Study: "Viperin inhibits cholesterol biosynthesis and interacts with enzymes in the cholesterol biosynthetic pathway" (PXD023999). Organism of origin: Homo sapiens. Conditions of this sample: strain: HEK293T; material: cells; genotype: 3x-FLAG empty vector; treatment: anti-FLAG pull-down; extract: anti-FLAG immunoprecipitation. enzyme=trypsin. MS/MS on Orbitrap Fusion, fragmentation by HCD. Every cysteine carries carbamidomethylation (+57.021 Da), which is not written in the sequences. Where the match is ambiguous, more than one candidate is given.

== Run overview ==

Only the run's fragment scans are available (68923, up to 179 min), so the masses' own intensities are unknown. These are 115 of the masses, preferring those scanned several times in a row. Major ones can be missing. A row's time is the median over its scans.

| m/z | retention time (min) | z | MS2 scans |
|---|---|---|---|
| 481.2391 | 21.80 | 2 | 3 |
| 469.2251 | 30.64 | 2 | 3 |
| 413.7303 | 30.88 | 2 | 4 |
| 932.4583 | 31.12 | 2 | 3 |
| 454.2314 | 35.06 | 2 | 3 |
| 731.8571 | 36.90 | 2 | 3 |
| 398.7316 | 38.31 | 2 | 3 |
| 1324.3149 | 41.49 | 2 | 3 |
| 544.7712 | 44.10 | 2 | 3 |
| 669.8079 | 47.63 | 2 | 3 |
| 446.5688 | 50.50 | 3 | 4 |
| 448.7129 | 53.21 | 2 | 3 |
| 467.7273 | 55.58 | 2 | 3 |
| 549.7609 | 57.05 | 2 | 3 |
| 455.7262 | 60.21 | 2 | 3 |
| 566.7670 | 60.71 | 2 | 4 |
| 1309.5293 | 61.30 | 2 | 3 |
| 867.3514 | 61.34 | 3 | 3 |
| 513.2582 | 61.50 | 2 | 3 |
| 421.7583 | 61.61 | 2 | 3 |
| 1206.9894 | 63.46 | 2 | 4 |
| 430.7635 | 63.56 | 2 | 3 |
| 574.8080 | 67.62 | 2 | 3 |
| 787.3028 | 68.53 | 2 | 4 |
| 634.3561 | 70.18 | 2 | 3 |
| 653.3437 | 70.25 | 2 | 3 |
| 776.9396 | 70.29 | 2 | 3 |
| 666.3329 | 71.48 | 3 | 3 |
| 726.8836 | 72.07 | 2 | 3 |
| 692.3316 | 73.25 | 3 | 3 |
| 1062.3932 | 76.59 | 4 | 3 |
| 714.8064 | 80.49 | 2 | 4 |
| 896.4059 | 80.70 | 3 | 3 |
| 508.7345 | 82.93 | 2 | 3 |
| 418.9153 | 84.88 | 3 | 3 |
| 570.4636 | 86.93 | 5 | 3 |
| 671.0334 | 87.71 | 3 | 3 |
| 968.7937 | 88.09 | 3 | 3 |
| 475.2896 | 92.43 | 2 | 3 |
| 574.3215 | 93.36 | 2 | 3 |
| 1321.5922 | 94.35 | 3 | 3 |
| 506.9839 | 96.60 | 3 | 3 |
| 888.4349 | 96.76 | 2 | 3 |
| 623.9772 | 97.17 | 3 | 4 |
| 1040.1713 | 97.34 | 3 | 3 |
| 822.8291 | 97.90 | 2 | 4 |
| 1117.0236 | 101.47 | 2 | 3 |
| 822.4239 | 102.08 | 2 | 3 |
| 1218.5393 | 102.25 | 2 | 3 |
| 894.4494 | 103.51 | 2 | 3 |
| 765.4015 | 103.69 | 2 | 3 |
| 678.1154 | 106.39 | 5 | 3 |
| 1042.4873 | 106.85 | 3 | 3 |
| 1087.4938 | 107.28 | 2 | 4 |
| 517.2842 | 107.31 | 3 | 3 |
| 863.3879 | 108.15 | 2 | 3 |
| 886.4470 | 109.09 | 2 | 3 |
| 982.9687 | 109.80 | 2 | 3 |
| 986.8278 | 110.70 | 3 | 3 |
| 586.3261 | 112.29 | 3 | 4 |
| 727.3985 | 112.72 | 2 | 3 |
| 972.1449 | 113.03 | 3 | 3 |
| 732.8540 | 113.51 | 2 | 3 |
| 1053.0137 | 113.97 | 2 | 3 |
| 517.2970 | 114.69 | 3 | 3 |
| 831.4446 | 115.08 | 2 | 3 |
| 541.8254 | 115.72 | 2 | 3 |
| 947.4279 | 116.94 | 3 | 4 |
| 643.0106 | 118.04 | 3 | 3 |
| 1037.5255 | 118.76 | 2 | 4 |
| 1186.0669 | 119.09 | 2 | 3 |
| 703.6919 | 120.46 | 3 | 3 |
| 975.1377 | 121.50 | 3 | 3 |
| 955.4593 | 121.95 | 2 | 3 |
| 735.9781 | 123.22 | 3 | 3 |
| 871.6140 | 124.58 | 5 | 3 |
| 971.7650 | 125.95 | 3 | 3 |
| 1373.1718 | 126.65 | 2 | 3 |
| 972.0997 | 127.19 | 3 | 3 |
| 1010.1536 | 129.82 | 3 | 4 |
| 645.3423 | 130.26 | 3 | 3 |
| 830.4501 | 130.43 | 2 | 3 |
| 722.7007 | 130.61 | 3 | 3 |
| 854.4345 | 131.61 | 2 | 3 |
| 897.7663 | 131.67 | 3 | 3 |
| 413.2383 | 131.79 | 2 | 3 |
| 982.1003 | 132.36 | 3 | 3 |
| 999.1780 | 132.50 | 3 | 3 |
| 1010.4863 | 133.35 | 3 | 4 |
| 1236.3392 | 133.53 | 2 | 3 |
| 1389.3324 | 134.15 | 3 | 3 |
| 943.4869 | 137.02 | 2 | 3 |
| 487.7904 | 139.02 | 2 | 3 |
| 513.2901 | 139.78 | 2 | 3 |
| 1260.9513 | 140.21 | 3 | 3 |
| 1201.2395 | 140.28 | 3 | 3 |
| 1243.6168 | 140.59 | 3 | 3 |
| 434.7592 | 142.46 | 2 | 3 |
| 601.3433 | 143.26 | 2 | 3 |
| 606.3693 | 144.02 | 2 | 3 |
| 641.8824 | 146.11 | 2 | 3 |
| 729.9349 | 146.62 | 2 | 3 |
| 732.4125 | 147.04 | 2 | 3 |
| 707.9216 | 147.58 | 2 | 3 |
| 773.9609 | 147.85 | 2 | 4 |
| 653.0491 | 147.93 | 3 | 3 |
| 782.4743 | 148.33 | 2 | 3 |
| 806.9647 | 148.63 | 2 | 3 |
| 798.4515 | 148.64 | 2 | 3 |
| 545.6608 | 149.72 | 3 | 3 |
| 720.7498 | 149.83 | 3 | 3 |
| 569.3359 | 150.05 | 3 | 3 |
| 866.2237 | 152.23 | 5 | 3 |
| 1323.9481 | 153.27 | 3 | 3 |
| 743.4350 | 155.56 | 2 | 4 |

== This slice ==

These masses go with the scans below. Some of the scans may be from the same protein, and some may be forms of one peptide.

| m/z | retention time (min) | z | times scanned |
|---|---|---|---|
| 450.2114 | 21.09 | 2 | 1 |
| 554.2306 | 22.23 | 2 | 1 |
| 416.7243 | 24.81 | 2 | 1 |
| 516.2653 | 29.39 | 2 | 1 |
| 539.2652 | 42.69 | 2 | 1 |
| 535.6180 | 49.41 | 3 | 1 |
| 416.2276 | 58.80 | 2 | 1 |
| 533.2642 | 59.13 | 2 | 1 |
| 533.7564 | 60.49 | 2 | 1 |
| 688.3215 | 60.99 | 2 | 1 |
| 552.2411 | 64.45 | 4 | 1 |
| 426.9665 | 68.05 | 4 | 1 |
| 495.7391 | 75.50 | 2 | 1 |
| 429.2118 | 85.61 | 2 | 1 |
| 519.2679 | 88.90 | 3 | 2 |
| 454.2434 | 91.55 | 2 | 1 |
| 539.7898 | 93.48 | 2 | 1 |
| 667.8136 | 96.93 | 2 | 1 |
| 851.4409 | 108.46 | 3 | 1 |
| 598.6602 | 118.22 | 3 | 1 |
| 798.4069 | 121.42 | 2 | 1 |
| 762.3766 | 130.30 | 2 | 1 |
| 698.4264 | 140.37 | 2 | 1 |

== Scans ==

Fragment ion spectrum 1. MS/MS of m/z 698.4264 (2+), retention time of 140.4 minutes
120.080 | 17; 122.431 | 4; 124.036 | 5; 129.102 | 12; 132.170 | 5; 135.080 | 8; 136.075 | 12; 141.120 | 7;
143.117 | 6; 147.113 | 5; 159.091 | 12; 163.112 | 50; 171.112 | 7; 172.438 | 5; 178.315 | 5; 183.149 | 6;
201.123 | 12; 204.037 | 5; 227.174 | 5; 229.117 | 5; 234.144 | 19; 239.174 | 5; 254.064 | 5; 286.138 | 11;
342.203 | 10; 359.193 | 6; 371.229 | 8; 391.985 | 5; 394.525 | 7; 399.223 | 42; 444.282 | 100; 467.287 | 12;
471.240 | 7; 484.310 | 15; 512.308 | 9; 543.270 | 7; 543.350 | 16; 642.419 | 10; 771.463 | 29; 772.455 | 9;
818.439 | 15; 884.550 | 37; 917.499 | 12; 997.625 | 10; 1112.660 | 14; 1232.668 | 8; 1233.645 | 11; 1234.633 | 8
Hits:
#1 LGLDILEVVPISK - 0.99
Peak identities: y(1)-H2O (129.102) | a(2) (143.117) | y(1) (147.113) | b(2) (171.112) | int IS (201.123) | int IL (227.174) | int LD (229.117) | y(2) (234.144) | int GLD (286.138) | int LDI (342.203) | a(4) (371.229) | b(4) (399.223) | y(4) (444.282) | a(5) (484.310) | b(5) (512.308) | y(5) (543.350) | y(6) (642.419) | y(7) (771.463) | y(8) (884.550) | y(9) (997.625) | y(10) (1112.660)

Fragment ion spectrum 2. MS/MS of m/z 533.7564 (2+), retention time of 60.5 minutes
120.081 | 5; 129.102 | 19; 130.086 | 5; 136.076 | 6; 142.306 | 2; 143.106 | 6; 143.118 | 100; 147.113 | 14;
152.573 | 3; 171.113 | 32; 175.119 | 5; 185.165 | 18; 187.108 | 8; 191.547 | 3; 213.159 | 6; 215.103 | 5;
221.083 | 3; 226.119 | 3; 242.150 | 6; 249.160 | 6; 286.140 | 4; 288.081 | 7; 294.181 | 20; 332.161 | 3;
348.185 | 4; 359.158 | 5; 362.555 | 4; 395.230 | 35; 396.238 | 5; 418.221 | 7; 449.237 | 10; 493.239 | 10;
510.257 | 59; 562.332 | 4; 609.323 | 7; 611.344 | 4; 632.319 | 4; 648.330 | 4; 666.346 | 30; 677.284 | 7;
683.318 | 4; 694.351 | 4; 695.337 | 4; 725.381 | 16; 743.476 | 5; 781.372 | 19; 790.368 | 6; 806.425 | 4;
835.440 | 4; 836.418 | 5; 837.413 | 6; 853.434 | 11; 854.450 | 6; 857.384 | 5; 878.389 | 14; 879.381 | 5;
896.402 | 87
Hits:
#1 AVDDGVN(+0.98)TFK - 0.99
Peak identities: Imm-F (120.081) | y(1)-H2O (129.102) | y(1)-NH3 (130.086) | a(2) (143.118) | y(1) (147.113) | b(2) (171.113) | int VD-CO (187.108) | int VD (215.103) | b(3) (286.140) | int DDG (288.081) | y(2) (294.181) | y(3) (395.230) | y(4) (510.257) | y(5) (609.323) | y(6)-H2O (648.330) | y(6) (666.346) | y(7) (781.372) | y(8)-H2O (878.389) | y(8)-NH3 (879.381) | y(8) (896.402)

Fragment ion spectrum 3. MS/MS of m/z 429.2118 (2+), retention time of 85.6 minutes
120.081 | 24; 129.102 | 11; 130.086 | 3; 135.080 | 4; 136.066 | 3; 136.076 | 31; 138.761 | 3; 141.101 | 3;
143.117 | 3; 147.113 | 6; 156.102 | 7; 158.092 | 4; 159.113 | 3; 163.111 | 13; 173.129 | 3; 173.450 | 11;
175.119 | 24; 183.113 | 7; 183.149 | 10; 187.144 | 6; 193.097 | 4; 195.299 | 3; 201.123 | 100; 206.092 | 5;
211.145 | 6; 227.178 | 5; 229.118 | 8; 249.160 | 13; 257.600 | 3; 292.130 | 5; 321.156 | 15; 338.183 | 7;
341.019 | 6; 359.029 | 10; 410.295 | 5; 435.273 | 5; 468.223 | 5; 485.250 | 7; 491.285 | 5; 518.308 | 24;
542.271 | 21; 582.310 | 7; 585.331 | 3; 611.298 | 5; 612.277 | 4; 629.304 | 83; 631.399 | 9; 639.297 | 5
Hits:
#1 DLSGFYR - 0.99
Peak identities: Imm-F (120.081) | Imm-Y (136.076) | y(1)-NH3 (158.092) | y(1) (175.119) | a(2) (201.123) | b(2) (229.118) | int SGF (292.130) | y(2)-NH3 (321.156) | y(2) (338.183) | y(3)-NH3 (468.223) | y(3) (485.250) | y(4) (542.271) | y(5)-H2O (611.298) | y(5)-NH3 (612.277) | y(5) (629.304)

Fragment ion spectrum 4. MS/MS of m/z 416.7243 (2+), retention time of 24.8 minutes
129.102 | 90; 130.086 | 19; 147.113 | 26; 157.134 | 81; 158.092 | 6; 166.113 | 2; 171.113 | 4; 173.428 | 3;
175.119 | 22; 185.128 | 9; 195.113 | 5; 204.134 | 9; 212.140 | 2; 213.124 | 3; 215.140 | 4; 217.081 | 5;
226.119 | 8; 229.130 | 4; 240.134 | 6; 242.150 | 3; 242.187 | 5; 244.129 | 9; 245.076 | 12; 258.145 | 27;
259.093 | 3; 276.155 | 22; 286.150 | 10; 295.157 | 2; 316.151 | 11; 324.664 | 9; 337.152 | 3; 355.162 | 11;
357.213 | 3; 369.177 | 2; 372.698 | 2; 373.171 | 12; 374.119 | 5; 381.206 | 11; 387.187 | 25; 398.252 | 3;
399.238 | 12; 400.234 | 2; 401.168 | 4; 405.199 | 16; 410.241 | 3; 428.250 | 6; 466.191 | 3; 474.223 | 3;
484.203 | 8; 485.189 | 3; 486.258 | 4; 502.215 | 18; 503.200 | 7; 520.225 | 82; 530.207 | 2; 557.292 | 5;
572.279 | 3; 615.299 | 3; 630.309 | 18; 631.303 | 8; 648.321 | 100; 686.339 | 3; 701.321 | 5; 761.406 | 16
Hits:
#1 ALKDEEK - 0.99
Peak identities: y(1)-H2O (129.102) | y(1)-NH3 (130.086) | y(1) (147.113) | a(2) (157.134) | b(2) (185.128) | int DE-CO (217.081) | int LK (242.187) | int KD (244.129) | int DE (245.076) | y(2)-H2O (258.145) | int EE (259.093) | y(2) (276.155) | y(5)-NH3(2+) (316.151) | y(5)(2+) (324.664) | int KDE-H2O (355.162) | int LKD (357.213) | int KDE (373.171) | int DEE (374.119) | y(6)(2+) (381.206) | y(3)-H2O (387.187) | y(3) (405.199) | b(4)-H2O (410.241) | b(4) (428.250) | int LKDE (486.258) | y(4)-H2O (502.215) | y(4)-NH3 (503.200) | y(4) (520.225) | b(5) (557.292) | y(5)-H2O (630.309) | y(5) (648.321) | b(6) (686.339) | y(6) (761.406)

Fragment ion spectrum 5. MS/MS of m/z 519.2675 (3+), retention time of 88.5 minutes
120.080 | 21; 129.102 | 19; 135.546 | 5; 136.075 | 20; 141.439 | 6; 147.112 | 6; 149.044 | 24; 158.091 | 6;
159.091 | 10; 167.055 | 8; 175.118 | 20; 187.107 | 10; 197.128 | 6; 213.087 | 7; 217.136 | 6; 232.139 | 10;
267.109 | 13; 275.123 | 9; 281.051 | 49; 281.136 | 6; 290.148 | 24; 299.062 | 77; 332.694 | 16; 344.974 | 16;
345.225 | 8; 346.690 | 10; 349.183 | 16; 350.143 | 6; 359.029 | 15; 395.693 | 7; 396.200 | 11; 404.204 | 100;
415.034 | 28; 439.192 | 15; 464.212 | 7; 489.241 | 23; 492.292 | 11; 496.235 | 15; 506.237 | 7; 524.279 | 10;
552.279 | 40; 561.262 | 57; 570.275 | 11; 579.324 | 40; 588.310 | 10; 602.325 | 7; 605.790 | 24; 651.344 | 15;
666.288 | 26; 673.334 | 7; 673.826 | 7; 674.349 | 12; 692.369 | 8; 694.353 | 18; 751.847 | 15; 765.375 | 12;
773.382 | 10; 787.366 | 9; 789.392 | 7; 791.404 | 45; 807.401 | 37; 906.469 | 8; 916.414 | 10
Hits:
#1 HETALVNPDSFGIR - 0.99
Peak identities: Imm-F (120.080) | y(1)-NH3 (158.091) | y(1) (175.118) | b(2) (267.109) | y(3) (345.225) | b(3)-H2O (350.143) | y(7)(2+) (396.200) | b(4) (439.192) | b(9)(2+) (489.241) | y(4) (492.292) | a(5) (524.279) | b(5) (552.279) | y(5) (579.324) | b(6) (651.344) | y(6) (694.353) | y(7)-H2O (773.382) | y(7) (791.404)

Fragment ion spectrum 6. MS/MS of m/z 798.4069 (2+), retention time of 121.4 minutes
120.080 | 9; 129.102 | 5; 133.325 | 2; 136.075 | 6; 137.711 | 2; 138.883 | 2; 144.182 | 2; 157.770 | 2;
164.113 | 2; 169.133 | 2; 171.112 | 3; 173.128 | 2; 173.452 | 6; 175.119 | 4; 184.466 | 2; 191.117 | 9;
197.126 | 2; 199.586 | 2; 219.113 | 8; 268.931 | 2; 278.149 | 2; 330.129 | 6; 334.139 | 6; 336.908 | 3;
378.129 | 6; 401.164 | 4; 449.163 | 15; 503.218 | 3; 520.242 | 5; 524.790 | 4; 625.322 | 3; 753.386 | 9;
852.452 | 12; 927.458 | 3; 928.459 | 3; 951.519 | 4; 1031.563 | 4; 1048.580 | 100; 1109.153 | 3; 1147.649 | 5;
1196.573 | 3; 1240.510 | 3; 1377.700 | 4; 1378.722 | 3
Hits:
#1 AFDDVPVVQIYSSR - 0.99
Peak identities: Imm-F (120.080) | Imm-Y (136.075) | int VP-CO (169.133) | y(1) (175.119) | a(2) (191.117) | int VP (197.126) | b(2) (219.113) | int DDV (330.129) | b(3) (334.139) | int FDD (378.129) | b(4) (449.163) | y(9)(2+) (524.790) | y(5) (625.322) | y(6) (753.386) | y(7) (852.452) | y(8) (951.519) | y(9)-NH3 (1031.563) | y(9) (1048.580) | y(10) (1147.649) | y(12) (1377.700)

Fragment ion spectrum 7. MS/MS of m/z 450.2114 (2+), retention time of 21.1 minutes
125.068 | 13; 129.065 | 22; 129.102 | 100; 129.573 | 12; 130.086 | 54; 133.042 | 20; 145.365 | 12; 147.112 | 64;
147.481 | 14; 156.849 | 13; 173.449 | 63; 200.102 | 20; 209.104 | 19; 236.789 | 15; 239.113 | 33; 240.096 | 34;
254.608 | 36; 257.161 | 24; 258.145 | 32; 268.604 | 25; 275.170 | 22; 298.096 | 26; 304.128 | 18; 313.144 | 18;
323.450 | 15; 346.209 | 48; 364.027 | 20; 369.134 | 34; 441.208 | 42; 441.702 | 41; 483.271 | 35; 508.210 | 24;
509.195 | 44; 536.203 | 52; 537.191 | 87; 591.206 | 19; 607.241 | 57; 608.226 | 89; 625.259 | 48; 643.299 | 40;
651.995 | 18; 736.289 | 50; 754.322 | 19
Hits:
#1 QQCHAQK - 0.99
Peak identities: y(1)-H2O (129.102) | y(1)-NH3 (130.086) | Imm-C(cam) (133.042) | y(1) (147.112) | int AQ (200.102) | int HA (209.104) | b(2)-H2O (239.113) | b(2)-NH3 (240.096) | y(2)-H2O (257.161) | y(2)-NH3 (258.145) | b(4)-H2O(2+) (268.604) | y(2) (275.170) | int CH (298.096) | b(5)-H2O(2+) (304.128) | y(3) (346.209) | int CHA (369.134) | precursor-H2O(2+) (441.208) | precursor-NH3(2+) (441.702) | y(4) (483.271) | b(4)-H2O (536.203) | b(4)-NH3 (537.191) | b(5)-H2O (607.241) | b(5)-NH3 (608.226) | b(5) (625.259) | y(5) (643.299) | b(6)-NH3 (736.289) | y(6)-NH3 (754.322)

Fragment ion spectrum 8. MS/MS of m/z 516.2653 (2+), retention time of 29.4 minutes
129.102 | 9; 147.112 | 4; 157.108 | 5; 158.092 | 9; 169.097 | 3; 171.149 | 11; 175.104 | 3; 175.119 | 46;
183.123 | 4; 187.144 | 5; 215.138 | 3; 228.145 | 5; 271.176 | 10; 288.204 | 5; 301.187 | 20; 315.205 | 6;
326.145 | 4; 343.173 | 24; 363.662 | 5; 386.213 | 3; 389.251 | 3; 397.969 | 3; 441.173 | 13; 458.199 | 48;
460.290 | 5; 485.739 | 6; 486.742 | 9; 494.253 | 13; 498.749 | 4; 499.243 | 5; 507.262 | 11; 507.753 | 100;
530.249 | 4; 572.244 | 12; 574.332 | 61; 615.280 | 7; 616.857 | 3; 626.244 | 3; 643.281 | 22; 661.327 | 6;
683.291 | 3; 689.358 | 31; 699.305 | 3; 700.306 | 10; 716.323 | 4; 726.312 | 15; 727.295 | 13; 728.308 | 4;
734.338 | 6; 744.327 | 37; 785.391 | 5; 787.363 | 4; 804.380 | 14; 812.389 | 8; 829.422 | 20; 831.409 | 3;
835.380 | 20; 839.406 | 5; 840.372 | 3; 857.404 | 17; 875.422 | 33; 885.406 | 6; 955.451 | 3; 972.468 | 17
Hits:
#1 RADDNATIR - 0.99
Peak identities: y(1)-H2O (157.108) | y(1)-NH3 (158.092) | y(1) (175.119) | int TI-CO (187.144) | int TI (215.138) | b(2) (228.145) | y(2)-NH3 (271.176) | y(2) (288.204) | b(3)-NH3 (326.145) | b(3) (343.173) | b(7)-H2O(2+) (363.662) | y(3) (389.251) | b(4)-NH3 (441.173) | b(4) (458.199) | y(4) (460.290) | precursor-H2O(2+) (507.262) | precursor-NH3(2+) (507.753) | b(5) (572.244) | y(5) (574.332) | b(6) (643.281) | y(6) (689.358) | b(7)-H2O (726.312) | b(7)-NH3 (727.295) | b(7) (744.327) | y(7)-NH3 (787.363) | y(7) (804.380) | b(8)-H2O (839.406) | y(8) (875.422)

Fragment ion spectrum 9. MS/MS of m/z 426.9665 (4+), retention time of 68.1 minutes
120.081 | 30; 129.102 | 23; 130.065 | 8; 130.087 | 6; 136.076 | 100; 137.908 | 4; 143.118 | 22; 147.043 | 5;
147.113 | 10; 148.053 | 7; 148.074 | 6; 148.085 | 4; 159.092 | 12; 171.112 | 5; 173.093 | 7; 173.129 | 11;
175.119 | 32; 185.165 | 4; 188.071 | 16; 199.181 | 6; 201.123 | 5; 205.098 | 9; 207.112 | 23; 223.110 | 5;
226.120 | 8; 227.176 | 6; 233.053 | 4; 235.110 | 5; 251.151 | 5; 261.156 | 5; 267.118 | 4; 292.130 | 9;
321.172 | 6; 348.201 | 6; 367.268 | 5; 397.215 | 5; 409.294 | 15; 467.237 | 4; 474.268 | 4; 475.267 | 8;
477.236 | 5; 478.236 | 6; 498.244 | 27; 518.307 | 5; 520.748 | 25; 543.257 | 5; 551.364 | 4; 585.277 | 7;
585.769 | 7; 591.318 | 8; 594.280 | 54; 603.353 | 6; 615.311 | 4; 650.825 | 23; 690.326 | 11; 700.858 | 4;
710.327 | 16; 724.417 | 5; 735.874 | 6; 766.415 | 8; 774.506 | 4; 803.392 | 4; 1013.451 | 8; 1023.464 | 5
Hits:
#1 YAGLLFSSRPDAHDR - 0.99
Peak identities: Imm-F (120.081) | Imm-Y (136.076) | int GL-CO (143.118) | int GL (171.112) | y(1) (175.119) | int LL-CO (199.181) | y(5)(3+) (205.098) | a(2) (207.112) | int LL (227.176) | b(2) (235.110) | b(3) (292.130) | y(8)(2+) (477.236) | y(4) (498.244) | b(5) (518.307) | y(9)(2+) (520.748) | y(10)-H2O(2+) (585.277) | y(10)-NH3(2+) (585.769) | y(10)(2+) (594.280) | y(11)(2+) (650.825) | y(6) (710.327) | y(13)(2+) (735.874) | y(9)-NH3 (1023.464)

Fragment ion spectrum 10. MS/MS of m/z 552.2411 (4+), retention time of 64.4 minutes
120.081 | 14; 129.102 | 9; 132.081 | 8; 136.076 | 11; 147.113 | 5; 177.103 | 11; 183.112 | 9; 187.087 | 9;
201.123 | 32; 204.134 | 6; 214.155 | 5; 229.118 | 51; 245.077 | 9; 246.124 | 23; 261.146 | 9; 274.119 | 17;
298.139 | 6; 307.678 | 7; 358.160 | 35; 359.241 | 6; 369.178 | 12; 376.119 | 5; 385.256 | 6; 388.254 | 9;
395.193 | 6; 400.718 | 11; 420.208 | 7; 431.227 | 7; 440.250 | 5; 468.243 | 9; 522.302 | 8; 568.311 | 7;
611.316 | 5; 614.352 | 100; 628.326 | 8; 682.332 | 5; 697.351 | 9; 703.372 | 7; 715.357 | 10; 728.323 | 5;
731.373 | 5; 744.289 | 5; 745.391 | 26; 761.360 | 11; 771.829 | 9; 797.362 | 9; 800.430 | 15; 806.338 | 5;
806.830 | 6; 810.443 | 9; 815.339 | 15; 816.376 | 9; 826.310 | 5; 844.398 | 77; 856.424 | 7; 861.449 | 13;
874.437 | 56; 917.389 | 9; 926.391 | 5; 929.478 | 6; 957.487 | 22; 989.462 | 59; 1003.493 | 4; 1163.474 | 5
Hits:
#1 SWVGFSGGQHHTVCMDSEGK - 0.90
Peak identities: Imm-F (120.081) | y(1)-H2O (129.102) | y(1) (147.113) | y(2) (204.134) | a(2) (246.124) | b(2) (274.119) | y(4) (420.208) | y(14)(2+) (771.829) | y(15)-H2O(2+) (806.338) | y(15)-NH3(2+) (806.830) | y(15)(2+) (815.339) | y(7) (826.310) | y(17)(2+) (917.389) | y(10) (1163.474)
Likely interfering peptide: IDEMPEAAVK [z=2] - b(2) (229.118) | b(3) (358.160) | y(4) (388.254) | y(6) (614.352) | y(7) (745.391) | y(8) (874.437) | y(9) (989.462)

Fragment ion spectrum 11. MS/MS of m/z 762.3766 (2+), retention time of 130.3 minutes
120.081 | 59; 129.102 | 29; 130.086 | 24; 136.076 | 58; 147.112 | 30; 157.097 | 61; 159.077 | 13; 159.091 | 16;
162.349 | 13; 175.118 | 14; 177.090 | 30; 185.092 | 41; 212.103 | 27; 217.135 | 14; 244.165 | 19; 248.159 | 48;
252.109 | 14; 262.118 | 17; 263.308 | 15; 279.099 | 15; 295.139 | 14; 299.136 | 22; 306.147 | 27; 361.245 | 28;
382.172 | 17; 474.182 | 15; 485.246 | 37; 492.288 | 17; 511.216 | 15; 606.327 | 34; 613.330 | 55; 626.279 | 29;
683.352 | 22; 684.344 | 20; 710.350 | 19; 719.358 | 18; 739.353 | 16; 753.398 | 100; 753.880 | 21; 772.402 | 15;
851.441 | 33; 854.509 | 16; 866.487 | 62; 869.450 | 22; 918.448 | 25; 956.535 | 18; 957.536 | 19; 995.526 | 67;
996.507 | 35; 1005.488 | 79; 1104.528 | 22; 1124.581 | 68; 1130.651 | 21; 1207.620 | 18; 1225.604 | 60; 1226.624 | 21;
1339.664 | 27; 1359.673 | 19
Hits:
#1 SPNTEEIFNMLTK - 0.99
Peak identities: Imm-F (120.081) | y(1)-H2O (129.102) | y(1)-NH3 (130.086) | y(1) (147.112) | a(2) (157.097) | b(2) (185.092) | int PN (212.103) | y(2) (248.159) | int FN (262.118) | b(3) (299.136) | y(3) (361.245) | b(4)-H2O (382.172) | int NTEE (474.182) | y(4) (492.288) | b(5)-H2O (511.216) | y(5) (606.327) | y(12)-NH3(2+) (710.350) | y(6) (753.398) | y(7) (866.487) | y(8) (995.526) | y(9) (1124.581) | y(10)-H2O (1207.620) | y(10) (1225.604) | y(11) (1339.664)

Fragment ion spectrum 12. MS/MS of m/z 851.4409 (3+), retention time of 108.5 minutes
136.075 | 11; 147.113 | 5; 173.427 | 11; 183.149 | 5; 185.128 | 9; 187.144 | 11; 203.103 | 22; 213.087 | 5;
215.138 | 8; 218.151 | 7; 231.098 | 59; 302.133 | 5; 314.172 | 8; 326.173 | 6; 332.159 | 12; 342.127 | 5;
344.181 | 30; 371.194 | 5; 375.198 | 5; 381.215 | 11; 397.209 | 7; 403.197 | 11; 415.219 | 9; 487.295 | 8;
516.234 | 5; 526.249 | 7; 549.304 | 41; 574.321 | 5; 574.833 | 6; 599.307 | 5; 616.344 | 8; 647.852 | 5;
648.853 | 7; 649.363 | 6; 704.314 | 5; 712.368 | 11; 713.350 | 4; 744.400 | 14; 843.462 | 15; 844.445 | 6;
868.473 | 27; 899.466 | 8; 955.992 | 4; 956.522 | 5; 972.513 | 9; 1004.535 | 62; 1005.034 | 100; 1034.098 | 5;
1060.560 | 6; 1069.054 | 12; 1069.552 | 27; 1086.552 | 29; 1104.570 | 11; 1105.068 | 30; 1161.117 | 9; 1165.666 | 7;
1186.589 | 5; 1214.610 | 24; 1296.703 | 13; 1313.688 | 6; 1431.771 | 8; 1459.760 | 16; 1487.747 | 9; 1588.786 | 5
Hits: unidentified
Several fragments fit a peptide of similar m/z: TELAEPIAIRPTSETVMYPAYAK [z=3] - y(1) (147.113) | y(2) (218.151) | b(2) (231.098) | b(3) (344.181) | y(3) (381.215) | b(4) (415.219) | y(5) (549.304) | y(6) (712.368)

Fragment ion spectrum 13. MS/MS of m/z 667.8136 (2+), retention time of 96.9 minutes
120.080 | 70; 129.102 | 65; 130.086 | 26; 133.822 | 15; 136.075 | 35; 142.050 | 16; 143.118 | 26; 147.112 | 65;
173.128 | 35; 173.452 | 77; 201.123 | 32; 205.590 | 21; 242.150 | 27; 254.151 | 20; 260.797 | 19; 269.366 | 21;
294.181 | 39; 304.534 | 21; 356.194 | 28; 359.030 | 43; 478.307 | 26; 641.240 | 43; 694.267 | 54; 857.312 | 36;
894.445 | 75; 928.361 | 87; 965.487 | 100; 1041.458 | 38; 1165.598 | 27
Hits:
#1 (-17.03)-QAEMNHYALFK - 0.99
Peak identities: Imm-F (120.080) | y(1)-H2O (129.102) | y(1)-NH3 (130.086) | Imm-Y (136.075) | y(1) (147.112) | y(2) (294.181) | y(4) (478.307) | b(6) (694.267) | b(7) (857.312) | b(8) (928.361) | b(9) (1041.458)

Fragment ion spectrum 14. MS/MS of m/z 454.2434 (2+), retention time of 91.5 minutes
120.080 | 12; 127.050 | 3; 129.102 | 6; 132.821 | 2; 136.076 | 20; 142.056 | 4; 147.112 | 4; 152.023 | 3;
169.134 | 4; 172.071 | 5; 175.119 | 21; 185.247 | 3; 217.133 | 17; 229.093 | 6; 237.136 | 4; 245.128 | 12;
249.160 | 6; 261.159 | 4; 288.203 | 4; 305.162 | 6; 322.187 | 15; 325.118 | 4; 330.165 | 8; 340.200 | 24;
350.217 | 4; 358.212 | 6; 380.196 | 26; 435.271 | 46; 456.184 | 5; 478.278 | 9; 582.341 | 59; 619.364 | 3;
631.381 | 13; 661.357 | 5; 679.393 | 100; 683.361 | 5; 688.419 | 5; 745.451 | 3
Hits:
#1 GGNPFLFR - 0.99
Peak identities: Imm-F (120.080) | int GN (172.071) | y(1) (175.119) | int PF-CO (217.133) | b(3) (229.093) | int PF (245.128) | int FL (261.159) | y(2)-NH3 (305.162) | y(2) (322.187) | y(5)(2+) (340.200) | int PFL (358.212) | y(3) (435.271) | b(5)-NH3 (456.184) | y(4) (582.341) | y(5) (679.393)

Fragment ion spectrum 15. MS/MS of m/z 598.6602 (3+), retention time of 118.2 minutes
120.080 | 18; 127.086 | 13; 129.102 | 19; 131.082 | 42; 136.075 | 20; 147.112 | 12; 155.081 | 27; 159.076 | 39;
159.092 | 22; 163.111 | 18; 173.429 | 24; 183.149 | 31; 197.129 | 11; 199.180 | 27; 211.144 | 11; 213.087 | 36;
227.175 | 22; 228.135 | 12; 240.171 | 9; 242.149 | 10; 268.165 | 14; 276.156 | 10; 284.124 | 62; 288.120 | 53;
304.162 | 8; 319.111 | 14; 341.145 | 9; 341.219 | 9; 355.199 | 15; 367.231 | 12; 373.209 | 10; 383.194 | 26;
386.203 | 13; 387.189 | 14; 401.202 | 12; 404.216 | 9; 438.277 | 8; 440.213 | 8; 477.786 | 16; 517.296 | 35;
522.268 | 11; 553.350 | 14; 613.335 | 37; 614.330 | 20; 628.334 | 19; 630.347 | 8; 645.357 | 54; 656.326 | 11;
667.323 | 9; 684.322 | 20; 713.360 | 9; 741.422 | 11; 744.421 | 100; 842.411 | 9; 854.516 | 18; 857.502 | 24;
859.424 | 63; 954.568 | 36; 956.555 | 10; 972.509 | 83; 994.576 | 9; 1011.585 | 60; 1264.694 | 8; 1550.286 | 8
Hits:
#1 SAELPDAVGPIVQLQEK - 0.99
Peak identities: int GP-CO (127.086) | y(1)-H2O (129.102) | a(2) (131.082) | y(1) (147.112) | int GP (155.081) | b(2) (159.076) | int LP-CO (183.149) | int LP (211.144) | int PD (213.087) | int VQ (228.135) | int QL (242.149) | int GPI (268.165) | y(2) (276.156) | int PDA (284.124) | b(3) (288.120) | int IVQ (341.219) | a(4) (373.209) | b(4)-H2O (383.194) | y(3)-H2O (386.203) | y(3)-NH3 (387.189) | b(4) (401.202) | y(3) (404.216) | int PDAVG (440.213) | y(8)(2+) (477.786) | y(4) (517.296) | y(5)-NH3 (628.334) | y(5) (645.357) | a(7) (656.326) | b(7) (684.322) | y(6) (744.421) | y(7) (857.502) | y(8) (954.568) | y(9)-NH3 (994.576) | y(9) (1011.585)

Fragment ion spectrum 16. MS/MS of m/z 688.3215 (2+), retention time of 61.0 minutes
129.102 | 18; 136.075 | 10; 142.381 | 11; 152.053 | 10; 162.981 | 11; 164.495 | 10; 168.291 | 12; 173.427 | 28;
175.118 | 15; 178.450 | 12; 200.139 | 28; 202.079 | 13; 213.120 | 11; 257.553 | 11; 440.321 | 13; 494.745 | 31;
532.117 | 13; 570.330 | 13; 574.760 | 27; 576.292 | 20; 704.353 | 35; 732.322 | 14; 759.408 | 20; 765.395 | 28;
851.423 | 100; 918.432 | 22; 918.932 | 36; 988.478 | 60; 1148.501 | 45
Hits:
#1 NLCHFQALGCR - 0.99
Peak identities: y(1) (175.118) | a(2) (200.139) | y(8)(2+) (494.745) | y(9)(2+) (574.760) | y(5) (576.292) | y(6) (704.353) | y(7) (851.423) | y(8) (988.478) | y(9) (1148.501)

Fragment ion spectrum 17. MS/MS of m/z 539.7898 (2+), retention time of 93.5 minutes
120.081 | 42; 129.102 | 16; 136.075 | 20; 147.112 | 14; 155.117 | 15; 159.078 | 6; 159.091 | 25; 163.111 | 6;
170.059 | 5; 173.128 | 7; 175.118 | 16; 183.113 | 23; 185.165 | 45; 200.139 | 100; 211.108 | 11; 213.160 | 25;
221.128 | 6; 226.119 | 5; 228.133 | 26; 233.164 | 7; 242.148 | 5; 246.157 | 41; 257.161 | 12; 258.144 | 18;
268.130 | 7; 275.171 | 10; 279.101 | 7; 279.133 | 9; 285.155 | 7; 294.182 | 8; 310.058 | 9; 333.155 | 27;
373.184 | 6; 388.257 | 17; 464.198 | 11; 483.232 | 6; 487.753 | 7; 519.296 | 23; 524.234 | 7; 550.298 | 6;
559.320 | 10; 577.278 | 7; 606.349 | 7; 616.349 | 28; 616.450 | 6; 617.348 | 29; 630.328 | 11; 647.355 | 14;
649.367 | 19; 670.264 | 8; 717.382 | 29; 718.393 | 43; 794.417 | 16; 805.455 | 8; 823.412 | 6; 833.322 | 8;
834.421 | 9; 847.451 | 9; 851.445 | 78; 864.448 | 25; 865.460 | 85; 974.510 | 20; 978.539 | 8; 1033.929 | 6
Hits:
#1 NLGFQMLQK - 0.99
Peak identities: Imm-F (120.081) | y(1)-H2O (129.102) | y(1) (147.112) | a(2) (200.139) | b(2)-NH3 (211.108) | b(2) (228.133) | a(3) (257.161) | y(2)-NH3 (258.144) | b(3)-NH3 (268.130) | y(2) (275.171) | b(3) (285.155) | int GFQ (333.155) | y(3) (388.257) | int GFQM (464.198) | y(4) (519.296) | y(5)-NH3 (630.328) | y(5) (647.355) | y(6) (794.417) | y(7)-NH3 (834.421) | y(7) (851.445)

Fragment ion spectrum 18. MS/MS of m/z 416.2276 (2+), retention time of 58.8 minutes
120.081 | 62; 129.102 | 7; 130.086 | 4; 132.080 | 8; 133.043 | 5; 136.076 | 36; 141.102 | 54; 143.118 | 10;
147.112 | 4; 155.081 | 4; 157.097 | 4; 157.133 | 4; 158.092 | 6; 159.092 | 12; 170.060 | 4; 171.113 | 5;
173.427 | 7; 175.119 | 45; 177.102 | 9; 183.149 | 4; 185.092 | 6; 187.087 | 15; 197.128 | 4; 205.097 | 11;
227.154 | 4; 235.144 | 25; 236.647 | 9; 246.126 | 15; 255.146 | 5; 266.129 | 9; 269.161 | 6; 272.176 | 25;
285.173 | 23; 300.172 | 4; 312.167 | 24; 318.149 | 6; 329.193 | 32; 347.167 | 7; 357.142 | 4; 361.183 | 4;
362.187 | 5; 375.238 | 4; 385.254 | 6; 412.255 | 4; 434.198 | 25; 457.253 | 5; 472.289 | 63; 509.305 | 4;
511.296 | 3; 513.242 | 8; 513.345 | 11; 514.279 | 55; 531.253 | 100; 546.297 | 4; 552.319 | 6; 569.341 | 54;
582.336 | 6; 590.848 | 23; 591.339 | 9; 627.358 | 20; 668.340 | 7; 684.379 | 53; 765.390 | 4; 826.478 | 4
Hits:
#1 FGLGQPGR - 0.98
Peak identities: Imm-F (120.081) | y(1)-NH3 (158.092) | y(1) (175.119) | a(2) (177.102) | b(2)-H2O (187.087) | b(2) (205.097) | b(3)-H2O (300.172) | y(3)-NH3 (312.167) | y(3) (329.193) | y(4) (457.253) | y(5) (514.279) | y(6) (627.358) | y(7) (684.379)

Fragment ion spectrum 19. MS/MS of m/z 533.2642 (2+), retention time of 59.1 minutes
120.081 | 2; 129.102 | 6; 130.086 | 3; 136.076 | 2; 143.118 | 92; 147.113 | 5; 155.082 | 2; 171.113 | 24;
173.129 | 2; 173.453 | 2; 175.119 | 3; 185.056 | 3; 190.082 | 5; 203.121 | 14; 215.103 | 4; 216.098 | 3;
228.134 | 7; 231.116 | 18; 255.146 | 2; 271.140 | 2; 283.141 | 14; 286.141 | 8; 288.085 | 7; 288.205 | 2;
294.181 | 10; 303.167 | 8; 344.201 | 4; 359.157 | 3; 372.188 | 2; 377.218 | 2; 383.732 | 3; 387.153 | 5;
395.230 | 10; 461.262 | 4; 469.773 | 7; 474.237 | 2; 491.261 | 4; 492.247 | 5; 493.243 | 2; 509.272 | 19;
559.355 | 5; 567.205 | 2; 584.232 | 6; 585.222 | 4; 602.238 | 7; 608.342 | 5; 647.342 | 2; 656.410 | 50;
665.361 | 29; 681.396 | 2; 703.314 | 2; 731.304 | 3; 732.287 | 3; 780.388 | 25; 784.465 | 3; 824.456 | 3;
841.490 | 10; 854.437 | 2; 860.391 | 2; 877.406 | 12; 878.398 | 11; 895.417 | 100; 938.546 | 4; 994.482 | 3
Relative to scan 2, this peptide measures about 0.98 Da lighter. Shared peaks include that scan's b(2), b(3), y(1), y(2) and y(3). Shifted by that mass: that scan's y(4) to 509.272, y(5) to 608.342, y(6) to 665.361, y(7) to 780.388, y(8) to 895.417.
Hits:
#1 AVDDGVNTFK - 0.99
Peak identities: Imm-F (120.081) | y(1)-H2O (129.102) | y(1)-NH3 (130.086) | a(2) (143.118) | y(1) (147.113) | b(2) (171.113) | int VD (215.103) | int NT (216.098) | int GVN (271.140) | b(3) (286.141) | int DDG (288.085) | y(2) (294.181) | int GVNT (372.188) | y(3)-H2O (377.218) | int VDDG (387.153) | y(3) (395.230) | y(4)-H2O (491.261) | y(4)-NH3 (492.247) | y(4) (509.272) | y(5) (608.342) | y(6) (665.361) | y(7) (780.388) | y(8)-H2O (877.406) | y(8) (895.417) | y(9) (994.482)
Likely interfering peptide: GAPGQPGTILR [z=2] - y(1) (175.119) | b(4) (283.141) | y(2) (288.205) | y(5) (559.355) | y(6) (656.410) | y(7) (784.465) | y(8) (841.490) | y(9) (938.546)

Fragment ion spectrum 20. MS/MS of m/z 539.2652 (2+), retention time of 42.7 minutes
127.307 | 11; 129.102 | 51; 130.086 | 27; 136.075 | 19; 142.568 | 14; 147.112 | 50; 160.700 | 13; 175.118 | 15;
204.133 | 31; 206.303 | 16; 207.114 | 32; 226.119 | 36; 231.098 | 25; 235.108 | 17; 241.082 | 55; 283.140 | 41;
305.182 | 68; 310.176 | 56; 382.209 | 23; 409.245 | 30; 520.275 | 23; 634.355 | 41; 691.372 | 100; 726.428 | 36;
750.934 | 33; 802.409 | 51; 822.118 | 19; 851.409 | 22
Hits: no reliable match

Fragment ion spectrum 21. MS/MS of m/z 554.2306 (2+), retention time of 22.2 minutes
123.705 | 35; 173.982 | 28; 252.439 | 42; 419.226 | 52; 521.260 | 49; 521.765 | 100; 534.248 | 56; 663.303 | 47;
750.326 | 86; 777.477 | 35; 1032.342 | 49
Hits:
#1 ENNSEDQGSK - 0.90
Peak identities: y(4) (419.226) | y(5) (534.248) | y(6) (663.303) | y(7) (750.326)

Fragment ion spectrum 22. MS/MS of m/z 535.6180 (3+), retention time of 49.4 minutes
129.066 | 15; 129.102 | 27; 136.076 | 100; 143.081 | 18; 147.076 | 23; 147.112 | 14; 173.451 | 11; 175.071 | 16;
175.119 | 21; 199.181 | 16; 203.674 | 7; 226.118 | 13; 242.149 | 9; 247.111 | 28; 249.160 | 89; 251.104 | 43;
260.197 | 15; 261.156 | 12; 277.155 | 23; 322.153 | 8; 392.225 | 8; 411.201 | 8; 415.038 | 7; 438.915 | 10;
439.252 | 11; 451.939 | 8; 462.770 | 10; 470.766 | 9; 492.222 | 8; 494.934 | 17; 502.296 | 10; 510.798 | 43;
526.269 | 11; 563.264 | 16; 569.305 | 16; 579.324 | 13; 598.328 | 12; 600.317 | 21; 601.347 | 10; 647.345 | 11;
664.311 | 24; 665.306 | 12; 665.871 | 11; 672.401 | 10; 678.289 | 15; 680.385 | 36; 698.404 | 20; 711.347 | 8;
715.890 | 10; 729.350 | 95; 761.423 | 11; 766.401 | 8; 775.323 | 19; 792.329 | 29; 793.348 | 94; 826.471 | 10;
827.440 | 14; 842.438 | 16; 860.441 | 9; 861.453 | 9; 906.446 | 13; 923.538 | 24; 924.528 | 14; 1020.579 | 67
Hits:
#1 SSTATHPPGPAVQLNK - 0.99
Peak identities: y(1)-H2O (129.102) | a(2) (147.076) | y(1) (147.112) | b(2) (175.071) | int GPA (226.118) | y(2) (261.156) | y(4) (502.296) | y(10)(2+) (510.798) | y(11)(2+) (579.324) | b(7)-H2O (664.311) | y(6) (672.401) | y(14)(2+) (715.890) | y(8) (826.471) | y(9) (923.538) | y(10) (1020.579)

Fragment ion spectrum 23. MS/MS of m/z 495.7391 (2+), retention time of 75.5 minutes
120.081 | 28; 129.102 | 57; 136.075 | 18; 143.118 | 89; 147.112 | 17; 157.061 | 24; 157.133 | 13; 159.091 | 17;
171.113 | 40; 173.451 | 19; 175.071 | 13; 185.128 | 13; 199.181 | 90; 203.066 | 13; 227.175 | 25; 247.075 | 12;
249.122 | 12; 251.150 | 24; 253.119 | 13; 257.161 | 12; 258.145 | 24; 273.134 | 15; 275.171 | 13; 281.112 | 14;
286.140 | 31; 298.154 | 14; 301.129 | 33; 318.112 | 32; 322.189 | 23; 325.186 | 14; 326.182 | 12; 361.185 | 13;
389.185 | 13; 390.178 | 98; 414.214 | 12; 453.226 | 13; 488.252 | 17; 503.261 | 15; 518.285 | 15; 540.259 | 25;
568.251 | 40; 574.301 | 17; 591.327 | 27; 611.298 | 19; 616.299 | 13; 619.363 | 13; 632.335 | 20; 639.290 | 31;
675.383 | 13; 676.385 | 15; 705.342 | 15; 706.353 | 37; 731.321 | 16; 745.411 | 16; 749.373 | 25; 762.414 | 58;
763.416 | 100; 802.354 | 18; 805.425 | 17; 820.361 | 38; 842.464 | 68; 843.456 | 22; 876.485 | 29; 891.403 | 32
Hits:
#1 VADMALHYA - 0.99
Peak identities: Imm-Y (136.075) | a(2) (143.118) | b(2) (171.113) | y(2) (253.119) | a(3) (258.145) | b(3) (286.140) | int ADM (318.112) | int ALH (322.189) | y(3) (390.178) | int LHY (414.214) | int MALH (453.226) | y(4) (503.261) | y(5) (574.301) | y(6) (705.342) | y(7)-H2O (802.354) | y(7) (820.361) | y(8) (891.403)

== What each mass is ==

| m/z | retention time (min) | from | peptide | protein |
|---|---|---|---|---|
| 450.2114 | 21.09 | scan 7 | QQCHAQK | CMBL |
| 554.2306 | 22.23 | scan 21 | ENNSEDQGSK | PRRC2C |
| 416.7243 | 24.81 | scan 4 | ALKDEEK | TPM3 (or a close relative) |
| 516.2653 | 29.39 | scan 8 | RADDNATIR | EIF3G |
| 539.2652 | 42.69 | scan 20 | unknown | - |
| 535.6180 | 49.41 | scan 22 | SSTATHPPGPAVQLNK | RRP1B |
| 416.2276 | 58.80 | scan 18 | FGLGQPGR | CLASP1 |
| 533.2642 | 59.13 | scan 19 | AVDDGVNTFK | CCT8 |
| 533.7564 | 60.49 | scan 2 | AVDDGVN(+0.98)TFK | CCT8 |
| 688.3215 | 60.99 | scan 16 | NLCHFQALGCR | PYCR3 |
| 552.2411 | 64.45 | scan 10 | SWVGFSGGQHHTVCMDSEGK | RCC1 |
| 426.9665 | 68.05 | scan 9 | YAGLLFSSRPDAHDR | POLD1 |
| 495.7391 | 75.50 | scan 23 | VADMALHYA | CCT8 |
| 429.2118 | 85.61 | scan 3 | DLSGFYR | NSRP1 |
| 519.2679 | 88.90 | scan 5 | HETALVNPDSFGIR | ZHX1 |
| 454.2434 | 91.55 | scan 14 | GGNPFLFR | C17orf75 |
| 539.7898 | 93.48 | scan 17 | NLGFQMLQK | SUGP2 |
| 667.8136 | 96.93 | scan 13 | (-17.03)-QAEMNHYALFK | C17orf75 |
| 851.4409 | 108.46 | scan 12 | unknown | - |
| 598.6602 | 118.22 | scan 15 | SAELPDAVGPIVQLQEK | QKI |
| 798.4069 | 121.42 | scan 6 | AFDDVPVVQIYSSR | CLASP1 |
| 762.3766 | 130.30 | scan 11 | SPNTEEIFNMLTK | SUPT6H |
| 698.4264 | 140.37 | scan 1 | LGLDILEVVPISK | DHX40 |

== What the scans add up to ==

- Scans 2, 19 and 23: 2 peptides of T-complex protein 1 subunit theta (CCT8, P50990). These scans cover residues 297-305 and 391-400 of its 548 residues.
- Scans 6 and 18: 2 peptides of CLIP-associating protein 1 (CLASP1, Q7Z460). These scans cover residues 305-318 and 776-783 of its 1538 residues.
- Scans 13 and 14: 2 peptides of Protein Njmu-R1 (C17orf75, Q9HAS0). These scans cover residues 309-316 and 339-349 of its 396 residues.